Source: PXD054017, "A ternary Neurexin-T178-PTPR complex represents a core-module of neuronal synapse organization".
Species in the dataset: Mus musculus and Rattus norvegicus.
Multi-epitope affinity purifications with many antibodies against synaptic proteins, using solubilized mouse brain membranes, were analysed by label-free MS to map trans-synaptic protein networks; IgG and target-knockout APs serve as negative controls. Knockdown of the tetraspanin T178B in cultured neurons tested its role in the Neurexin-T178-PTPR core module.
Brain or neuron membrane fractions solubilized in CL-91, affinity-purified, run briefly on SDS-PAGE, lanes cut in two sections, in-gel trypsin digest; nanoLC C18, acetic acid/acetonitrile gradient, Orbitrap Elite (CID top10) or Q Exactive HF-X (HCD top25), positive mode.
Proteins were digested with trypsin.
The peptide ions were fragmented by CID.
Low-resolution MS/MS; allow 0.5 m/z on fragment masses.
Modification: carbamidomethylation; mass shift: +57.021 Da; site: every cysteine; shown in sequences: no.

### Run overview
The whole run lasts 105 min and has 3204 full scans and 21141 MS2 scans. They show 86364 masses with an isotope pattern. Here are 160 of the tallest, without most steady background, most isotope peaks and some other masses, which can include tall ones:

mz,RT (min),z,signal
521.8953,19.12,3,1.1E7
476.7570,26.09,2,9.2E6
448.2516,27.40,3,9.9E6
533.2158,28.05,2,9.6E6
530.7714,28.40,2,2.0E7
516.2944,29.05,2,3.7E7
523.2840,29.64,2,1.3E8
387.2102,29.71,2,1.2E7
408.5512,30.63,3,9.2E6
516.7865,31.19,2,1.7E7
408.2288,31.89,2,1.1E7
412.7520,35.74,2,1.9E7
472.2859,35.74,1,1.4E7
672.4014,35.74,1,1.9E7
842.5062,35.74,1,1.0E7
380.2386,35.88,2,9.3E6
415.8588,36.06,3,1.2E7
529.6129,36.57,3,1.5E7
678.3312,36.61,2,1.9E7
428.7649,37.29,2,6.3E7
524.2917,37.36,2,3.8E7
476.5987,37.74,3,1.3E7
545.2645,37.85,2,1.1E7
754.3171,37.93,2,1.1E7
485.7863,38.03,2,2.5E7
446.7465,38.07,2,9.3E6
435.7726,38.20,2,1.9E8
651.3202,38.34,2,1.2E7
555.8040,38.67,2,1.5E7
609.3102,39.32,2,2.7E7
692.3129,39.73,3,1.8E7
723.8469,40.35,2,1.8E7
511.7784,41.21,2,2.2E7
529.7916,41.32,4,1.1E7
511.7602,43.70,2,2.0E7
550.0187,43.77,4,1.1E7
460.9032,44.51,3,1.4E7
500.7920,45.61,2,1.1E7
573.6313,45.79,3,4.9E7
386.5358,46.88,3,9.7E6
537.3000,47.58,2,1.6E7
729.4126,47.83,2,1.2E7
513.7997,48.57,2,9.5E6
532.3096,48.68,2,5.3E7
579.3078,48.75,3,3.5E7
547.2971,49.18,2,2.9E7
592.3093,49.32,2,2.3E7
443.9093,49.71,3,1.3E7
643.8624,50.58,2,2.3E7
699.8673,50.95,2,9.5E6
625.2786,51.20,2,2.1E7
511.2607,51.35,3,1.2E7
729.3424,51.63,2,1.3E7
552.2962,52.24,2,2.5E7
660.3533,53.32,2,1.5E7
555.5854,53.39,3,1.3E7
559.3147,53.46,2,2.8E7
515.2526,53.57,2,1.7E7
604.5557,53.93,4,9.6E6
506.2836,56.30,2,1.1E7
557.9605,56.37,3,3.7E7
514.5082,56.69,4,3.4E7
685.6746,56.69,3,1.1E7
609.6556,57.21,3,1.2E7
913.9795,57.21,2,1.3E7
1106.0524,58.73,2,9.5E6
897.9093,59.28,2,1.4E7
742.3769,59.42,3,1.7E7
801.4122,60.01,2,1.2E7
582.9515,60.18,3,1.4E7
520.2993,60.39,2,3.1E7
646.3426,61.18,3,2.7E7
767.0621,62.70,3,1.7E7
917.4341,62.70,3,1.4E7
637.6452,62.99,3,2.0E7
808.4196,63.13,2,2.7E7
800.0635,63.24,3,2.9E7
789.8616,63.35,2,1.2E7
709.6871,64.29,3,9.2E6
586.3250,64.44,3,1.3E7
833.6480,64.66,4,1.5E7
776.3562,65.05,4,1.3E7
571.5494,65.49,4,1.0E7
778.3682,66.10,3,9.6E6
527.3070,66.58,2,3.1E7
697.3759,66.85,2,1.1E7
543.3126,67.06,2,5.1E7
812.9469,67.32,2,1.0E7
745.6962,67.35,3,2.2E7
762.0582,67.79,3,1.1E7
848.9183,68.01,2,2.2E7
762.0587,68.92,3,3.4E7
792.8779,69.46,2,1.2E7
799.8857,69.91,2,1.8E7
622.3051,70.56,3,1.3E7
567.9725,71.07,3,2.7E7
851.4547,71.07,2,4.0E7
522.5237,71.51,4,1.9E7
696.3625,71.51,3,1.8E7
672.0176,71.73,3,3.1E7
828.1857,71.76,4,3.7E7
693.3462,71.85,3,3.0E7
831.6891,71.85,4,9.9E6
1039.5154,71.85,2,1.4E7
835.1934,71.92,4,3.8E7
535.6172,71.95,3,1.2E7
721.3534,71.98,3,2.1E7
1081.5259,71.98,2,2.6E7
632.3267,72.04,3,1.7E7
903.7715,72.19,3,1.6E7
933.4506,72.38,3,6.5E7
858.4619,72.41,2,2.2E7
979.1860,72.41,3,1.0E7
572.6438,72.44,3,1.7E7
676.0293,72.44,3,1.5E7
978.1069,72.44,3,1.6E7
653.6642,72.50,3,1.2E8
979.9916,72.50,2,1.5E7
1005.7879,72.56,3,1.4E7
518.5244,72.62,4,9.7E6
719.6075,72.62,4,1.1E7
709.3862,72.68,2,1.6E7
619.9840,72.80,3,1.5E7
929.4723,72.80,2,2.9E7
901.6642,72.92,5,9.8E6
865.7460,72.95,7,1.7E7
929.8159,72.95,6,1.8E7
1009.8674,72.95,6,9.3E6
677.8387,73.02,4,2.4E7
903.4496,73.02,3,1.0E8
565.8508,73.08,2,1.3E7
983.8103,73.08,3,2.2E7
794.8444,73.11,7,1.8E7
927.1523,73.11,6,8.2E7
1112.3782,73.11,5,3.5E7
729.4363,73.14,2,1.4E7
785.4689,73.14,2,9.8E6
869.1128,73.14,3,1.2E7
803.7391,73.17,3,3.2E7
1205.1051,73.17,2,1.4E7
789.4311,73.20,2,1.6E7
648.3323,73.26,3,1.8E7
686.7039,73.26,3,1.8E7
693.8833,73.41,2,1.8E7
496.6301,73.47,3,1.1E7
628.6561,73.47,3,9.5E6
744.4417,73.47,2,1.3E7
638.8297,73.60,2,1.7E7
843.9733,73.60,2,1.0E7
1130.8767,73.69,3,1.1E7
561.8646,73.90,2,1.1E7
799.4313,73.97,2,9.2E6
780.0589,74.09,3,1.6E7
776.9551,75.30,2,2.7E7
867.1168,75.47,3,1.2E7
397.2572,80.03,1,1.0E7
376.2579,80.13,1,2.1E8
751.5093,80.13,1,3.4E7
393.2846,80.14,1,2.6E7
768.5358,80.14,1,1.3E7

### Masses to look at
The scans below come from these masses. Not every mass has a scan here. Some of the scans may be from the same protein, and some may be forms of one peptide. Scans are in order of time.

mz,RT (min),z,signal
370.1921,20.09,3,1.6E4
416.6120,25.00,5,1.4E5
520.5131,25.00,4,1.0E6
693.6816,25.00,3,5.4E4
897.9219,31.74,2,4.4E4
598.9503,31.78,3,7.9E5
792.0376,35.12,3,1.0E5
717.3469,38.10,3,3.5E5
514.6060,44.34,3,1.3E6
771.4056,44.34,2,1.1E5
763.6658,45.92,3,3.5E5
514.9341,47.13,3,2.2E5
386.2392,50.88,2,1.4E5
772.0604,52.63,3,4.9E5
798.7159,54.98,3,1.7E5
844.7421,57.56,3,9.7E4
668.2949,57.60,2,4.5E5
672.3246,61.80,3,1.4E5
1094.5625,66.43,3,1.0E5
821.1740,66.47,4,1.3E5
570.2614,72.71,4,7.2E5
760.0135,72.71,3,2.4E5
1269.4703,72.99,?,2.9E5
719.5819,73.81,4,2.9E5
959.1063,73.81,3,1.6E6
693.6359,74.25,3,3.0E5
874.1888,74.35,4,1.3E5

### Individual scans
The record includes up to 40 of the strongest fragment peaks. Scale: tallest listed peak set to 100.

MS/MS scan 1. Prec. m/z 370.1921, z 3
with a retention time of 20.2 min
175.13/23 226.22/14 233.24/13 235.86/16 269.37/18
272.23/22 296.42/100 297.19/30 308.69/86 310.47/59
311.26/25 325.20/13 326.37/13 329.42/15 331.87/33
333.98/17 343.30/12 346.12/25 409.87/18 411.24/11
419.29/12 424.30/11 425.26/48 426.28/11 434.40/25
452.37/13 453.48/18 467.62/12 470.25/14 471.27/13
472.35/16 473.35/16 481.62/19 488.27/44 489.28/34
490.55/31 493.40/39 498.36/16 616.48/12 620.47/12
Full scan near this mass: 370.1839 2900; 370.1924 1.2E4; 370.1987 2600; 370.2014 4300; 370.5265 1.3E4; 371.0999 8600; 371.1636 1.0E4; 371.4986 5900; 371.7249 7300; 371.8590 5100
Interpretation: KMVEKCWK - confident
Ion assignments: 308.69 b(5)++; 425.26 y(6)++; 488.27 b(4); 493.40 y(3); 490.55 y(7)++; 616.48 b(5)

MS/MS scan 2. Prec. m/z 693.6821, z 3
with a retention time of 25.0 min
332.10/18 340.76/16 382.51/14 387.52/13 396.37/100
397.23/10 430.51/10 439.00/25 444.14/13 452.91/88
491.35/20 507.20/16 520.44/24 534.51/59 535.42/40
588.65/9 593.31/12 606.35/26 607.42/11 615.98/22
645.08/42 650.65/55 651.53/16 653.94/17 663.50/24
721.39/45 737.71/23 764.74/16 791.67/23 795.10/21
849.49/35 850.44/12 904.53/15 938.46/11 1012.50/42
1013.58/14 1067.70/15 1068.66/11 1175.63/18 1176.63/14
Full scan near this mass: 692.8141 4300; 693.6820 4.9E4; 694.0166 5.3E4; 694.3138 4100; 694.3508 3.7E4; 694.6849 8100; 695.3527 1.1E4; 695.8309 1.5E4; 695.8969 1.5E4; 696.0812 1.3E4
Interpretation: RLQHQQLYYQDDSTRK - confident
Ion assignments: 396.37 b(6)++; 452.91 b(7)++; 534.51 b(8)++; 721.39 y(6); 645.08 y(10)++; 1012.50 y(8); 849.49 y(7); 606.35 y(5); 663.50 b(5); 737.71 b(11)++; 615.98 b(9)++; 795.10 b(12)++; 491.35 y(4); 1175.63 y(9); 507.20 y(8)++; 1067.70 b(8); 904.53 b(7); 1176.63 y(9) iso1; 1013.58 y(8) iso1; 850.44 y(7) iso1; 593.31 b(14)+++; 1068.66 b(8) iso1; 607.42 y(5) iso1; 430.51 y(10)+++; 588.65 y(9)++

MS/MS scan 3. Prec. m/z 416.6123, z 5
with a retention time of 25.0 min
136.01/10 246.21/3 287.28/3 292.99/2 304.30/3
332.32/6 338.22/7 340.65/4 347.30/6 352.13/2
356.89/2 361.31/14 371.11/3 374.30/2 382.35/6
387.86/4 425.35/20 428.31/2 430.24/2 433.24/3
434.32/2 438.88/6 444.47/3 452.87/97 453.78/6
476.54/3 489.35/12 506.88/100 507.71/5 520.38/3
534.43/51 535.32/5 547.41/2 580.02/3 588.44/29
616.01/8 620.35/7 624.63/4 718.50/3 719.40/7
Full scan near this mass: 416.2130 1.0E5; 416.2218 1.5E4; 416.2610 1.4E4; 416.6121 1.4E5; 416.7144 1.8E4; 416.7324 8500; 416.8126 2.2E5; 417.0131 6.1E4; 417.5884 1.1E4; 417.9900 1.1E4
Same neutral mass as scan 2, in a different charge state and at about the same time. The peaks in common include that scan's b(7)++, b(8)++, b(9)++, y(8)++ and y(9)++.
Interpretation: RLQHQQLYYQDDSTRK - confident
Ion assignments: 506.88 y(8)++; 452.87 b(7)++; 534.43 b(8)++; 588.44 y(9)++; 425.35 y(7)++; 361.31 y(6)++; 136.01 Imm-Y; 616.01 b(9)++

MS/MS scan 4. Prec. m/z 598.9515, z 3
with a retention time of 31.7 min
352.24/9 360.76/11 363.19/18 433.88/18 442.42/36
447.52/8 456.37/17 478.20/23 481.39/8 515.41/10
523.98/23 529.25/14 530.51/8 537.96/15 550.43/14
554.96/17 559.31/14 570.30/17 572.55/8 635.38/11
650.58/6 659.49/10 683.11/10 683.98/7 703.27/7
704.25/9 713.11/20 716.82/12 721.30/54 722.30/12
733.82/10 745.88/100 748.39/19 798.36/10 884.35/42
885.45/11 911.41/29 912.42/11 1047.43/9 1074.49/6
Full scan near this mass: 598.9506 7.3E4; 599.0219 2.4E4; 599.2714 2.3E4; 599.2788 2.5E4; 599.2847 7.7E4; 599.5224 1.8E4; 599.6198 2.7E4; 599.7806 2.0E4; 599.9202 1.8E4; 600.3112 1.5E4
Interpretation: LQHQQLYYQDDSTR - fairly confident
Ion assignments: 721.30 y(6); 884.35 y(7); 442.42 y(7)++; 911.41 b(7); 478.20 y(4); 748.39 b(6); 363.19 y(3); 456.37 b(7)++; 537.96 b(8)++; 529.25 b(8)-NH3++ or b(8)-H2O++; 722.30 y(6) iso1; 716.82 b(11)++; 912.42 b(7) iso1; 635.38 b(5); 885.45 y(7) iso1; 659.49 b(10)++; 1047.43 y(8); 704.25 y(6)-NH3; 703.27 y(6)-H2O; 1074.49 b(8); 650.58 b(10)-H2O++

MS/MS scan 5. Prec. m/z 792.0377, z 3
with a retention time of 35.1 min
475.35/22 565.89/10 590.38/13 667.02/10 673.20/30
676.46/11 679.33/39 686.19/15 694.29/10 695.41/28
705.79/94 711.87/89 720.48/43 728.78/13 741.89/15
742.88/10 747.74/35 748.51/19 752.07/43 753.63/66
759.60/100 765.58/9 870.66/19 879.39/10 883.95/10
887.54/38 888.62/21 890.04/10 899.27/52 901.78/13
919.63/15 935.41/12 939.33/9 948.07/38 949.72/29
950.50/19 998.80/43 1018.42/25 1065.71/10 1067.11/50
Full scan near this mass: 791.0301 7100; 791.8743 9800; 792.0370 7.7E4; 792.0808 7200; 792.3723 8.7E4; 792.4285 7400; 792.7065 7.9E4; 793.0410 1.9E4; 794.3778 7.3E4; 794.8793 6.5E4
Interpretation: no reliable match

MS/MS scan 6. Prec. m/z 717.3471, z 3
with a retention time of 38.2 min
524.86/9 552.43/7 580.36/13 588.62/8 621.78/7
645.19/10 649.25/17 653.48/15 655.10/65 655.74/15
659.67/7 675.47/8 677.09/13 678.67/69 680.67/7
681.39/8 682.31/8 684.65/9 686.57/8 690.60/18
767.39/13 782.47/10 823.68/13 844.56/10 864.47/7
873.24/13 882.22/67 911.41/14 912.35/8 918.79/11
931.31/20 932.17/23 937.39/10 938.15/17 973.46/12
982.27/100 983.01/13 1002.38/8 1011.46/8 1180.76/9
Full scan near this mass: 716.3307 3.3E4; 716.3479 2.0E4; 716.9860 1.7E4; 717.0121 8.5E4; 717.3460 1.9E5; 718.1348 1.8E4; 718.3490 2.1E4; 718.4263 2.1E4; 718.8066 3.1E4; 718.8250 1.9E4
Interpretation: SVTVTQKVEEHEETFEEK isolated at M+1 - fairly confident
Ion assignments: 982.27 y(16)++; 882.22 y(14)++; 655.10 y(16)+++; 653.48 y(5); 911.41 y(7); 767.39 y(12)++; 873.24 b(15)++ or y(14)-H2O++; 937.39 b(16)++; 782.47 y(6); 524.86 y(8)++; 684.65 b(12)++; 675.47 b(12)-H2O++; 1002.38 b(17)++; 912.35 y(7) iso1; 552.43 y(4)

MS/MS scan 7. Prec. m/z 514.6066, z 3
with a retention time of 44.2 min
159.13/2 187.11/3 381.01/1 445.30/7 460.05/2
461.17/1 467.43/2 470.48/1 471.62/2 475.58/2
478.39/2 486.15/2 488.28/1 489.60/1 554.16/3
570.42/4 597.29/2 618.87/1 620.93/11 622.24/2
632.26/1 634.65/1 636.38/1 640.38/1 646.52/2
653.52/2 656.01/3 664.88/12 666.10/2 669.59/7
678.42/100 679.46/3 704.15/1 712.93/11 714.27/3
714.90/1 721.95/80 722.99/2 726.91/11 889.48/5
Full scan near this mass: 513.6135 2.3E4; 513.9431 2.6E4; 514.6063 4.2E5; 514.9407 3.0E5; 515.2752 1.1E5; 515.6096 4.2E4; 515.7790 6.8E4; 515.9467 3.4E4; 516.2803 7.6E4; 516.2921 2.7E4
Interpretation: VSDTIHPNNYLIR - confident
Ion assignments: 678.42 y(5); 721.95 y(12)++; 712.93 y(12)-H2O++; 620.93 y(10)++; 669.59 y(11)-H2O++; 445.30 y(7)++; 889.48 y(7); 570.42 y(9)++; 679.46 y(5) iso1; 187.11 b(2)

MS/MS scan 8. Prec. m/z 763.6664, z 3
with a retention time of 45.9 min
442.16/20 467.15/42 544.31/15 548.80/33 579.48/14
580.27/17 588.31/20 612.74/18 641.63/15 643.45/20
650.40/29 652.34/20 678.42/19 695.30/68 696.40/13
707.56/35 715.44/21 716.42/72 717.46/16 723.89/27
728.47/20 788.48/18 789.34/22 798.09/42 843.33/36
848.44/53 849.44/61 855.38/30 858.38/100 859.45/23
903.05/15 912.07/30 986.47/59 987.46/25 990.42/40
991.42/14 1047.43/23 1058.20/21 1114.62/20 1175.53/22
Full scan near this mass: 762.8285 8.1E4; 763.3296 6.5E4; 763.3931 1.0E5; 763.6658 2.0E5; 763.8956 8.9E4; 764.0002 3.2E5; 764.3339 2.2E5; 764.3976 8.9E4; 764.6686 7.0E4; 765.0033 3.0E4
Interpretation: TVHDM[Oxidation]DQFGQQQYDIYER - confident
Ion assignments: 858.38 y(6); 716.42 b(12)++; 695.30 y(5); 986.47 y(7); 467.15 y(3); 798.09 b(13)++; 990.42 b(8); 843.33 b(7); 855.38 b(14)++; 912.07 b(15)++; 650.40 y(10)++; 723.89 y(11)++; 987.46 y(7) iso1; 859.45 y(6) iso1; 1047.43 b(9); 1175.53 b(10); 1058.20 b(17)++; 1114.62 y(8); 652.34 b(11)++; 643.45 b(11)-H2O++; 588.31 b(10)++; 580.27 y(4); 903.05 b(15)-H2O++; 579.48 b(10)-H2O++; 991.42 b(8) iso1; 696.40 y(5) iso1

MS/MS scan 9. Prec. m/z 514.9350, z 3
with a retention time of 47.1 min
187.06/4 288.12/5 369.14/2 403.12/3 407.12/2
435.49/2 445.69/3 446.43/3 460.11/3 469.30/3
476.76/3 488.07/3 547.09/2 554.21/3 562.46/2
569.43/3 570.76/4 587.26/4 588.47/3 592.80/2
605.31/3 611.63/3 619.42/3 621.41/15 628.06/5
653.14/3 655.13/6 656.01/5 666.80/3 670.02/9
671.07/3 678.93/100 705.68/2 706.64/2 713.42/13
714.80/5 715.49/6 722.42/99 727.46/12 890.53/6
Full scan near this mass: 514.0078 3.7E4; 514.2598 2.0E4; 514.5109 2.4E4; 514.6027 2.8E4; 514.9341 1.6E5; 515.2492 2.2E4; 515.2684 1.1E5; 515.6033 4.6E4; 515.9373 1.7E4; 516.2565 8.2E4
Compared with scan 7, the neutral mass is about 0.99 Da heavier. Shared peaks include that scan's b(2), y(7)++, y(9)++, y(10)++ and y(12)++.
Interpretation: VSDTIHPN[Deamidated]NYLIR - fairly confident
Ion assignments: 678.93 y(11)++; 722.42 y(12)++; 621.41 y(10)++; 713.42 y(12)-H2O++; 670.02 y(11)-H2O++; 890.53 y(7); 288.12 y(2); 570.76 y(9)++; 187.06 b(2); 653.14 b(6); 403.12 b(4); 445.69 y(7)++

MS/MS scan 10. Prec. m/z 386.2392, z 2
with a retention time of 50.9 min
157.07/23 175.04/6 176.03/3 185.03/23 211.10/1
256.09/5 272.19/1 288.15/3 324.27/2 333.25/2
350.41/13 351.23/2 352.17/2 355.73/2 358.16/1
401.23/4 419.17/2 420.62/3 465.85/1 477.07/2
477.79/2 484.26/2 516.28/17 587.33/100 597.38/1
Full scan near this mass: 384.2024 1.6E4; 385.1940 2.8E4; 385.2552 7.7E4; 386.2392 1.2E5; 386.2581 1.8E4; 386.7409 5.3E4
Interpretation: ALADILR - fairly confident
Ion assignments: 587.33 y(5); 157.07 a(2) or y(1)-H2O; 185.03 b(2); 516.28 y(4); 175.04 y(1); 256.09 b(3); 401.23 y(3); 288.15 y(2); 484.26 b(5)

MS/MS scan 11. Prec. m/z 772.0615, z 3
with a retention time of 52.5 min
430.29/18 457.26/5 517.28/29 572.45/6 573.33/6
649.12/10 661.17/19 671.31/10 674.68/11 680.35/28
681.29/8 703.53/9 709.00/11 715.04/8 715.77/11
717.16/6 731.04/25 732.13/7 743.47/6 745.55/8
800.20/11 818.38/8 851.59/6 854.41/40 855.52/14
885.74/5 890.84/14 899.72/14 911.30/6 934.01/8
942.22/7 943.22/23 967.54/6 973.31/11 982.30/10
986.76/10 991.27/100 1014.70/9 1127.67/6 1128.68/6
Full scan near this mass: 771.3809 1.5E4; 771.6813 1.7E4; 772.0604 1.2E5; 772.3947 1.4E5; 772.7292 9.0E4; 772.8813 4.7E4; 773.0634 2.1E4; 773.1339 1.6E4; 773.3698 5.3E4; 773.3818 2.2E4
Interpretation: GLYPGSSKPSPIYISSYSSPAR - fairly confident
Ion assignments: 991.27 y(19)++; 854.41 y(8); 517.28 y(5); 680.35 y(6); 731.04 b(14)++; 943.22 b(18)++; 661.17 y(19)+++; 430.29 y(4); 899.72 b(17)++; 855.52 y(8) iso1; 674.68 b(13)++; 671.31 y(12)++; 986.76 b(19)++; 681.29 y(6) iso1; 967.54 y(9)

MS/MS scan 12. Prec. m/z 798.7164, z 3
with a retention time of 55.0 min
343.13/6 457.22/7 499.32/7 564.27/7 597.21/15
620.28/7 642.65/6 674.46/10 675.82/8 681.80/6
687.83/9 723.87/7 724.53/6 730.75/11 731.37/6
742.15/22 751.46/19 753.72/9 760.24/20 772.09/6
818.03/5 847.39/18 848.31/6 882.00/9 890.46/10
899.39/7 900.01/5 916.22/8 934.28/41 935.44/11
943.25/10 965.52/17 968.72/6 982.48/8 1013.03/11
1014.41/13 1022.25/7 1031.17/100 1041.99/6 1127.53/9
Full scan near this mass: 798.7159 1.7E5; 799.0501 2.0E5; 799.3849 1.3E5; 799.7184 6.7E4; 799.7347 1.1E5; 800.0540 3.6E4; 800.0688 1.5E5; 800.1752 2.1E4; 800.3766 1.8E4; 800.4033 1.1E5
Against scan 11, the neutral mass is about 79.96 Da heavier. Recurring here: scan 11's b(13)++, b(14)++, b(17)++ and b(18)++. Shifted by that mass, divided by the ion's charge: scan 11's y(5) to 597.21, y(6) to 760.24, y(8) to 934.28, y(19)++ to 1031.17, y(19)+++ to 687.83.
Interpretation: GLYPGSSKPSPIYISSYSS[Phospho]PAR - leaning / GLYPGSSKPSPIYISSYS[Phospho]SPAR - doubtful
The peaks do not settle the modification site.
Ion assignments, taking the likeliest candidate: 1031.17 y(19)++; 934.28 y(8); 742.15 y(20)+++ or y(6)-H2O; 760.24 y(6); 847.39 y(7); 597.21 y(5); 730.75 b(14)++; 935.44 y(8) iso1; 890.46 b(17)-H2O++; 674.46 b(13)++; 943.25 b(18)++; 687.83 y(19)+++; 982.48 y(18)++; 916.22 y(8)-H2O; 499.32 y(5)-H3PO4; 899.39 b(17)++; 343.13 y(3); 848.31 y(7) iso1

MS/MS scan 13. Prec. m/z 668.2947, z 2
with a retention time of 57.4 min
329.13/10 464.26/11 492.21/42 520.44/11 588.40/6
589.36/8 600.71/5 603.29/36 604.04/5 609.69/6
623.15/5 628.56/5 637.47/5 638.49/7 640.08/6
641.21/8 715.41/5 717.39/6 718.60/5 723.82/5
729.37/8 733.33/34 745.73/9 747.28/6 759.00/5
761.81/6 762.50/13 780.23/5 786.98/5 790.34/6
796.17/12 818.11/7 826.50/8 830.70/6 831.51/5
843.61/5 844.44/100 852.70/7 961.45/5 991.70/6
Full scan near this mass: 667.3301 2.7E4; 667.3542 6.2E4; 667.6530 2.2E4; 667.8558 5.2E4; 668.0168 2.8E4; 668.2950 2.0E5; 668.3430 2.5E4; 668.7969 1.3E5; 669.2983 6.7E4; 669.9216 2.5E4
Interpretation: AEQYPGSPDSWV - fairly confident
Ion assignments: 844.44 y(8); 492.21 b(4); 603.29 y(5); 733.33 b(7); 464.26 a(4); 329.13 b(3); 729.37 y(7)-H2O; 589.36 b(5); 747.28 y(7); 715.41 b(7)-H2O

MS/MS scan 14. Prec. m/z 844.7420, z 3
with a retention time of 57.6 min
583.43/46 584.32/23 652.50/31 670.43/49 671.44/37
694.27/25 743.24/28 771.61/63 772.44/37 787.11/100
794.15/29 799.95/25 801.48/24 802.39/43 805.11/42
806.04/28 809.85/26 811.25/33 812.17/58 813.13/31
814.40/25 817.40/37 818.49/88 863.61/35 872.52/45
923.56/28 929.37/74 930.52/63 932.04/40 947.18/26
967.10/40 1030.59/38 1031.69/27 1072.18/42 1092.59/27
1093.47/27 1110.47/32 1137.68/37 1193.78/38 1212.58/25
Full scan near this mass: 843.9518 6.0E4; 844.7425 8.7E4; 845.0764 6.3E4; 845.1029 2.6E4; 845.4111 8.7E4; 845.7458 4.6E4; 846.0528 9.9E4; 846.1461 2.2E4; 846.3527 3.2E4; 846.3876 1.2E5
Interpretation: [Acetyl]-TDIHSSYTYTGSM[Oxidation]TSATSPIILK - fairly confident
Ion assignments: 929.37 b(8)-H2O or y(9); 771.61 y(7); 670.43 y(6); 583.43 y(5); 802.39 b(14)++; 932.04 b(17)++; 1193.78 b(22)++; 1030.59 y(10); 1137.68 y(21)++; 772.44 y(7) iso1; 1110.47 b(9); 1031.69 y(10) iso1; 584.32 y(5) iso1

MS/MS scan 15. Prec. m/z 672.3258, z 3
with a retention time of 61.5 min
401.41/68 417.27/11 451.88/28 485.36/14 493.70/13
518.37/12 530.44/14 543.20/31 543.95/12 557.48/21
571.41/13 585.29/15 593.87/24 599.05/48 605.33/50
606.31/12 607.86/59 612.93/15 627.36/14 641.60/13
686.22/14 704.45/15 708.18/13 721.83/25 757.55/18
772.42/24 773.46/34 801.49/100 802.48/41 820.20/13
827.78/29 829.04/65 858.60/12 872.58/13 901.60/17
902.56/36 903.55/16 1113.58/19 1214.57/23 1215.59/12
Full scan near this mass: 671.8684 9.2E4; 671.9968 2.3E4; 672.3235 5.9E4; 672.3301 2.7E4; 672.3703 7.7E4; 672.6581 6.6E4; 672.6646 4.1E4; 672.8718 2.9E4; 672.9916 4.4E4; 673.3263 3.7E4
Interpretation: DGWNQN[Deamidated]HFITPVSTLER - tentative / DGWN[Deamidated]QNHFITPVSTLER - doubtful / DGWNQ[Deamidated]NHFITPVSTLER - doubtful
The peaks do not settle the modification site.
Ion assignments, taking the likeliest candidate: 801.49 y(7); 401.41 y(7)++; 829.04 y(14)++; 607.86 b(10)++; 605.33 y(5); 802.48 y(7) iso1; 902.56 y(8); 451.88 y(8)++; 1214.57 b(10); 557.48 b(9)++; 1113.58 b(9); 903.55 y(8) iso1; 704.45 y(6); 641.60 y(11)-H2O++; 708.18 y(12)++; 820.20 y(14)-H2O++; 606.31 y(5) iso1; 518.37 y(4); 1215.59 b(10) iso1; 417.27 y(3)

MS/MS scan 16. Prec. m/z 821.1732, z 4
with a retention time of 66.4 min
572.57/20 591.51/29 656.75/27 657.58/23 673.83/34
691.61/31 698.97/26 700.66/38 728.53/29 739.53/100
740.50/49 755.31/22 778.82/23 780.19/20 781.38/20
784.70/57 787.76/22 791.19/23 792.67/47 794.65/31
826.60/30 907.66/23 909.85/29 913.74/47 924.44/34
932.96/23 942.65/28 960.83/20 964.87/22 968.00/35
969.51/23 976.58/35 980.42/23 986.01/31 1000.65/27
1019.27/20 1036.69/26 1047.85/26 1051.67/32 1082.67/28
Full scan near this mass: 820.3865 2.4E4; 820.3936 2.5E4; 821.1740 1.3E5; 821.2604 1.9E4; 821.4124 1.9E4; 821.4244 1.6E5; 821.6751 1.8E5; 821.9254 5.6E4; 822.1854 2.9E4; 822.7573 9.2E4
Interpretation: SHPSLSTTNQQMSPIIQSVGSTSSSPALLGIR - fairly confident
Ion assignments: 739.53 y(7); 740.50 y(7) iso1; 913.74 y(9); 700.66 b(13)++; 986.01 y(20)++; 826.60 y(8); 1000.65 y(10); 1047.85 b(20)++; 969.51 b(18)++; 1019.27 b(19)++

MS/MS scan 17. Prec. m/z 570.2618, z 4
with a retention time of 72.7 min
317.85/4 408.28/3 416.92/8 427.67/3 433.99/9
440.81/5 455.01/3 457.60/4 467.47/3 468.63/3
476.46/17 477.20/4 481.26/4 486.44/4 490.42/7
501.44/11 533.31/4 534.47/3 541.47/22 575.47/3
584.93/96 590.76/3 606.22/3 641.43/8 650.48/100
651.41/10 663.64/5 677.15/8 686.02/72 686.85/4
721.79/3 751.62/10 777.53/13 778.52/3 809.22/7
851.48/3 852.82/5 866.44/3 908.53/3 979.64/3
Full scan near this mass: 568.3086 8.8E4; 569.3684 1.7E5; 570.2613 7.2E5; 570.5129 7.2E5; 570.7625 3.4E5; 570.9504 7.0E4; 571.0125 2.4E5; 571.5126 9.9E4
Interpretation: AKDFLSDMAMSEVDRFMER - confident
Ion assignments: 650.48 y(10)++; 584.93 y(9)++; 686.02 y(11)++; 541.47 y(8)++; 777.53 b(7); 501.44 y(12)+++; 751.62 y(12)++; 433.99 y(10)+++; 490.42 b(9)++; 575.47 b(5); 908.53 b(8); 778.52 b(7) iso1

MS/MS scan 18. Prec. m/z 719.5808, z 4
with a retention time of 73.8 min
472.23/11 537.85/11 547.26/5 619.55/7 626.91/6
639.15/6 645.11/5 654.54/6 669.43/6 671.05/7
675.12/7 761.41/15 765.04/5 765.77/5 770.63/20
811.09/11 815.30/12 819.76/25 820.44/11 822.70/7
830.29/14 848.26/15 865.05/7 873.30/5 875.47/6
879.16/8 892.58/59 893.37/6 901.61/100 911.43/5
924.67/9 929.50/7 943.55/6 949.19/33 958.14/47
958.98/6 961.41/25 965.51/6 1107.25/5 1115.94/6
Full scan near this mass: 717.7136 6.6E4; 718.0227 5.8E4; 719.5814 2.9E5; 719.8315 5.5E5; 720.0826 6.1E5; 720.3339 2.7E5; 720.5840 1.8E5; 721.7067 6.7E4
Interpretation: SCEGLVDSLLYVIHTCVNTSDYDSK - confident
Ion assignments: 901.61 y(15)++; 892.58 y(15)-H2O++; 958.14 y(16)++; 949.19 y(16)-H2O++; 961.41 b(9); 819.76 y(14)++; 770.63 y(13)++; 848.26 b(8); 761.41 b(7) or y(13)-H2O++; 830.29 b(8)-H2O; 815.30 y(7); 537.85 b(10)++; 811.09 y(14)-H2O++; 924.67 b(16)++; 929.50 y(8); 547.26 b(5); 911.43 y(8)-H2O

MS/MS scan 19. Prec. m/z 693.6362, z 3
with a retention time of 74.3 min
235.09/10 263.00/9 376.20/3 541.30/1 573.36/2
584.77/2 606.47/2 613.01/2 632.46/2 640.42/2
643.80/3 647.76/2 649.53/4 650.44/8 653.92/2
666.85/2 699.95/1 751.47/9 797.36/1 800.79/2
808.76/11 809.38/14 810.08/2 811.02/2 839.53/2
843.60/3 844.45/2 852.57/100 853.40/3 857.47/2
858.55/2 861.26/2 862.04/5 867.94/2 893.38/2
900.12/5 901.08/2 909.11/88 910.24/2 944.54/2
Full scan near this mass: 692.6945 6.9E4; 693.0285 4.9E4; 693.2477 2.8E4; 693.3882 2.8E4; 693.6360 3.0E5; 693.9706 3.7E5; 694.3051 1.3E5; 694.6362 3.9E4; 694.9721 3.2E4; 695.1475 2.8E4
Relative to scan 17, the neutral mass is about 199.13 Da lighter. The peaks in common include that scan's y(9)++, y(10)++ and y(12)++. Moved by the same mass: scan 17's b(5) to 376.20 (b(3) here).
Interpretation: DFLSDMAMSEVDRFMER - confident
Ion assignments: 852.57 y(14)++; 909.11 y(15)++; 808.76 y(13)++; 235.09 a(2); 751.47 y(12)++; 263.00 b(2); 650.44 y(10)++; 900.12 y(15)-H2O++; 376.20 b(3); 843.60 y(14)-H2O++; 584.77 y(9)++; 606.47 y(15)+++

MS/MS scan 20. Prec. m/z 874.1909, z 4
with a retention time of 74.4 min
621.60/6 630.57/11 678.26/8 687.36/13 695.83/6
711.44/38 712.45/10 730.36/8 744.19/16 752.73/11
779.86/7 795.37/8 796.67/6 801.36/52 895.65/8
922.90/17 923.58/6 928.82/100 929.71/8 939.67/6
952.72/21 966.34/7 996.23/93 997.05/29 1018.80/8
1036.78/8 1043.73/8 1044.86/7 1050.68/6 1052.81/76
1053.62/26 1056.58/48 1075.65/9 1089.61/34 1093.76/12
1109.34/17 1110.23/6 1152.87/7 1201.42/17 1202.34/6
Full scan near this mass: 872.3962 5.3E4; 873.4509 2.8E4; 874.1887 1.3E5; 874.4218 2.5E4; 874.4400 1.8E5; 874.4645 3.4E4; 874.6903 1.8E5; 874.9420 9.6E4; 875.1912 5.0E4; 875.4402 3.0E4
Interpretation: DLVNRLPGGNGPSILSDETVAAICCALHEVTSK - confident
Ion assignments: 928.82 y(27)+++; 996.23 y(18)++; 1052.81 y(19)++; 801.36 y(22)+++; 1056.58 y(30)+++; 711.44 b(6); 952.72 y(17)++; 1201.42 y(22)++; 1109.34 y(20)++; 1093.76 b(11); 752.73 b(15)++; 712.45 b(6) iso1; 1075.65 b(11)-H2O; 1043.73 y(19)-H2O++; 1036.78 b(10); 1152.87 y(21)++

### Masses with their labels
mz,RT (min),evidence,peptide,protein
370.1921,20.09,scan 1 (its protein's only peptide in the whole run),KMVEKCWK,Cbl (rests on one peptide)
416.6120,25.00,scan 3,RLQHQQLYYQDDSTRK,Pkp4
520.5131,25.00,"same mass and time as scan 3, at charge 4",RLQHQQLYYQDDSTRK,Pkp4
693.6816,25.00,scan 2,RLQHQQLYYQDDSTRK,Pkp4
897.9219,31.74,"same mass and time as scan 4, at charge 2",LQHQQLYYQDDSTR,Pkp4
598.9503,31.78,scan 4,LQHQQLYYQDDSTR,Pkp4
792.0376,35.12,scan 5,unlabelled,-
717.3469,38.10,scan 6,SVTVTQKVEEHEETFEEK isolated at M+1,Nefm
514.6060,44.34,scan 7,VSDTIHPNNYLIR,Pkp4
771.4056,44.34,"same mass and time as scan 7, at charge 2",VSDTIHPNNYLIR,Pkp4
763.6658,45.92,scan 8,TVHDM[Oxidation]DQFGQQQYDIYER,Pkp4
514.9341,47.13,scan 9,VSDTIHPN[Deamidated]NYLIR,Pkp4
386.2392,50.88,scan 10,ALADILR,Shisa6
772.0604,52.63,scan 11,GLYPGSSKPSPIYISSYSSPAR,Pkp4
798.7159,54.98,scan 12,GLYPGSSKPSPIYISSYSS[Phospho]PAR (site uncertain),Pkp4
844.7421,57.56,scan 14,[Acetyl]-TDIHSSYTYTGSM[Oxidation]TSATSPIILK,Ctnna2
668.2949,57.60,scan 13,AEQYPGSPDSWV,Pkp4
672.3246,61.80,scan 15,DGWNQN[Deamidated]HFITPVSTLER (site uncertain),Pkp4
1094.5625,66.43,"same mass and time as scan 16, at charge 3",SHPSLSTTNQQMSPIIQSVGSTSSSPALLGIR,Pkp4
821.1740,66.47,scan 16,SHPSLSTTNQQMSPIIQSVGSTSSSPALLGIR,Pkp4
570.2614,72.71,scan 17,AKDFLSDMAMSEVDRFMER,Syngap1
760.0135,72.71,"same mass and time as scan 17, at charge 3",AKDFLSDMAMSEVDRFMER,Syngap1
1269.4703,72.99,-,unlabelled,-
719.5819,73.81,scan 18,SCEGLVDSLLYVIHTCVNTSDYDSK,Pkp4
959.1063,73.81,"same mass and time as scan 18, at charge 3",SCEGLVDSLLYVIHTCVNTSDYDSK,Pkp4
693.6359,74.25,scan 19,DFLSDMAMSEVDRFMER,Syngap1
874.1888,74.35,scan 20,DLVNRLPGGNGPSILSDETVAAICCALHEVTSK,Pkp4

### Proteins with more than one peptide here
- Scans 2, 3, 4, 7, 8, 9, 11, 12, 13, 15, 16, 18 and 20: 10 peptides of Plakophilin-4 (Pkp4, Q68FH0). These scans cover residues 105-117, 356-373, 712-736, 915-947, 1003-1019, 1024-1055, 1081-1102, 1107-1122 and 1179-1190 of its 1190 residues.
- Scans 17 and 19: 2 peptides of Ras/Rap GTPase-activating protein SynGAP (Syngap1, F6SEU4). These scans cover residues 461-479 of its 1340 residues.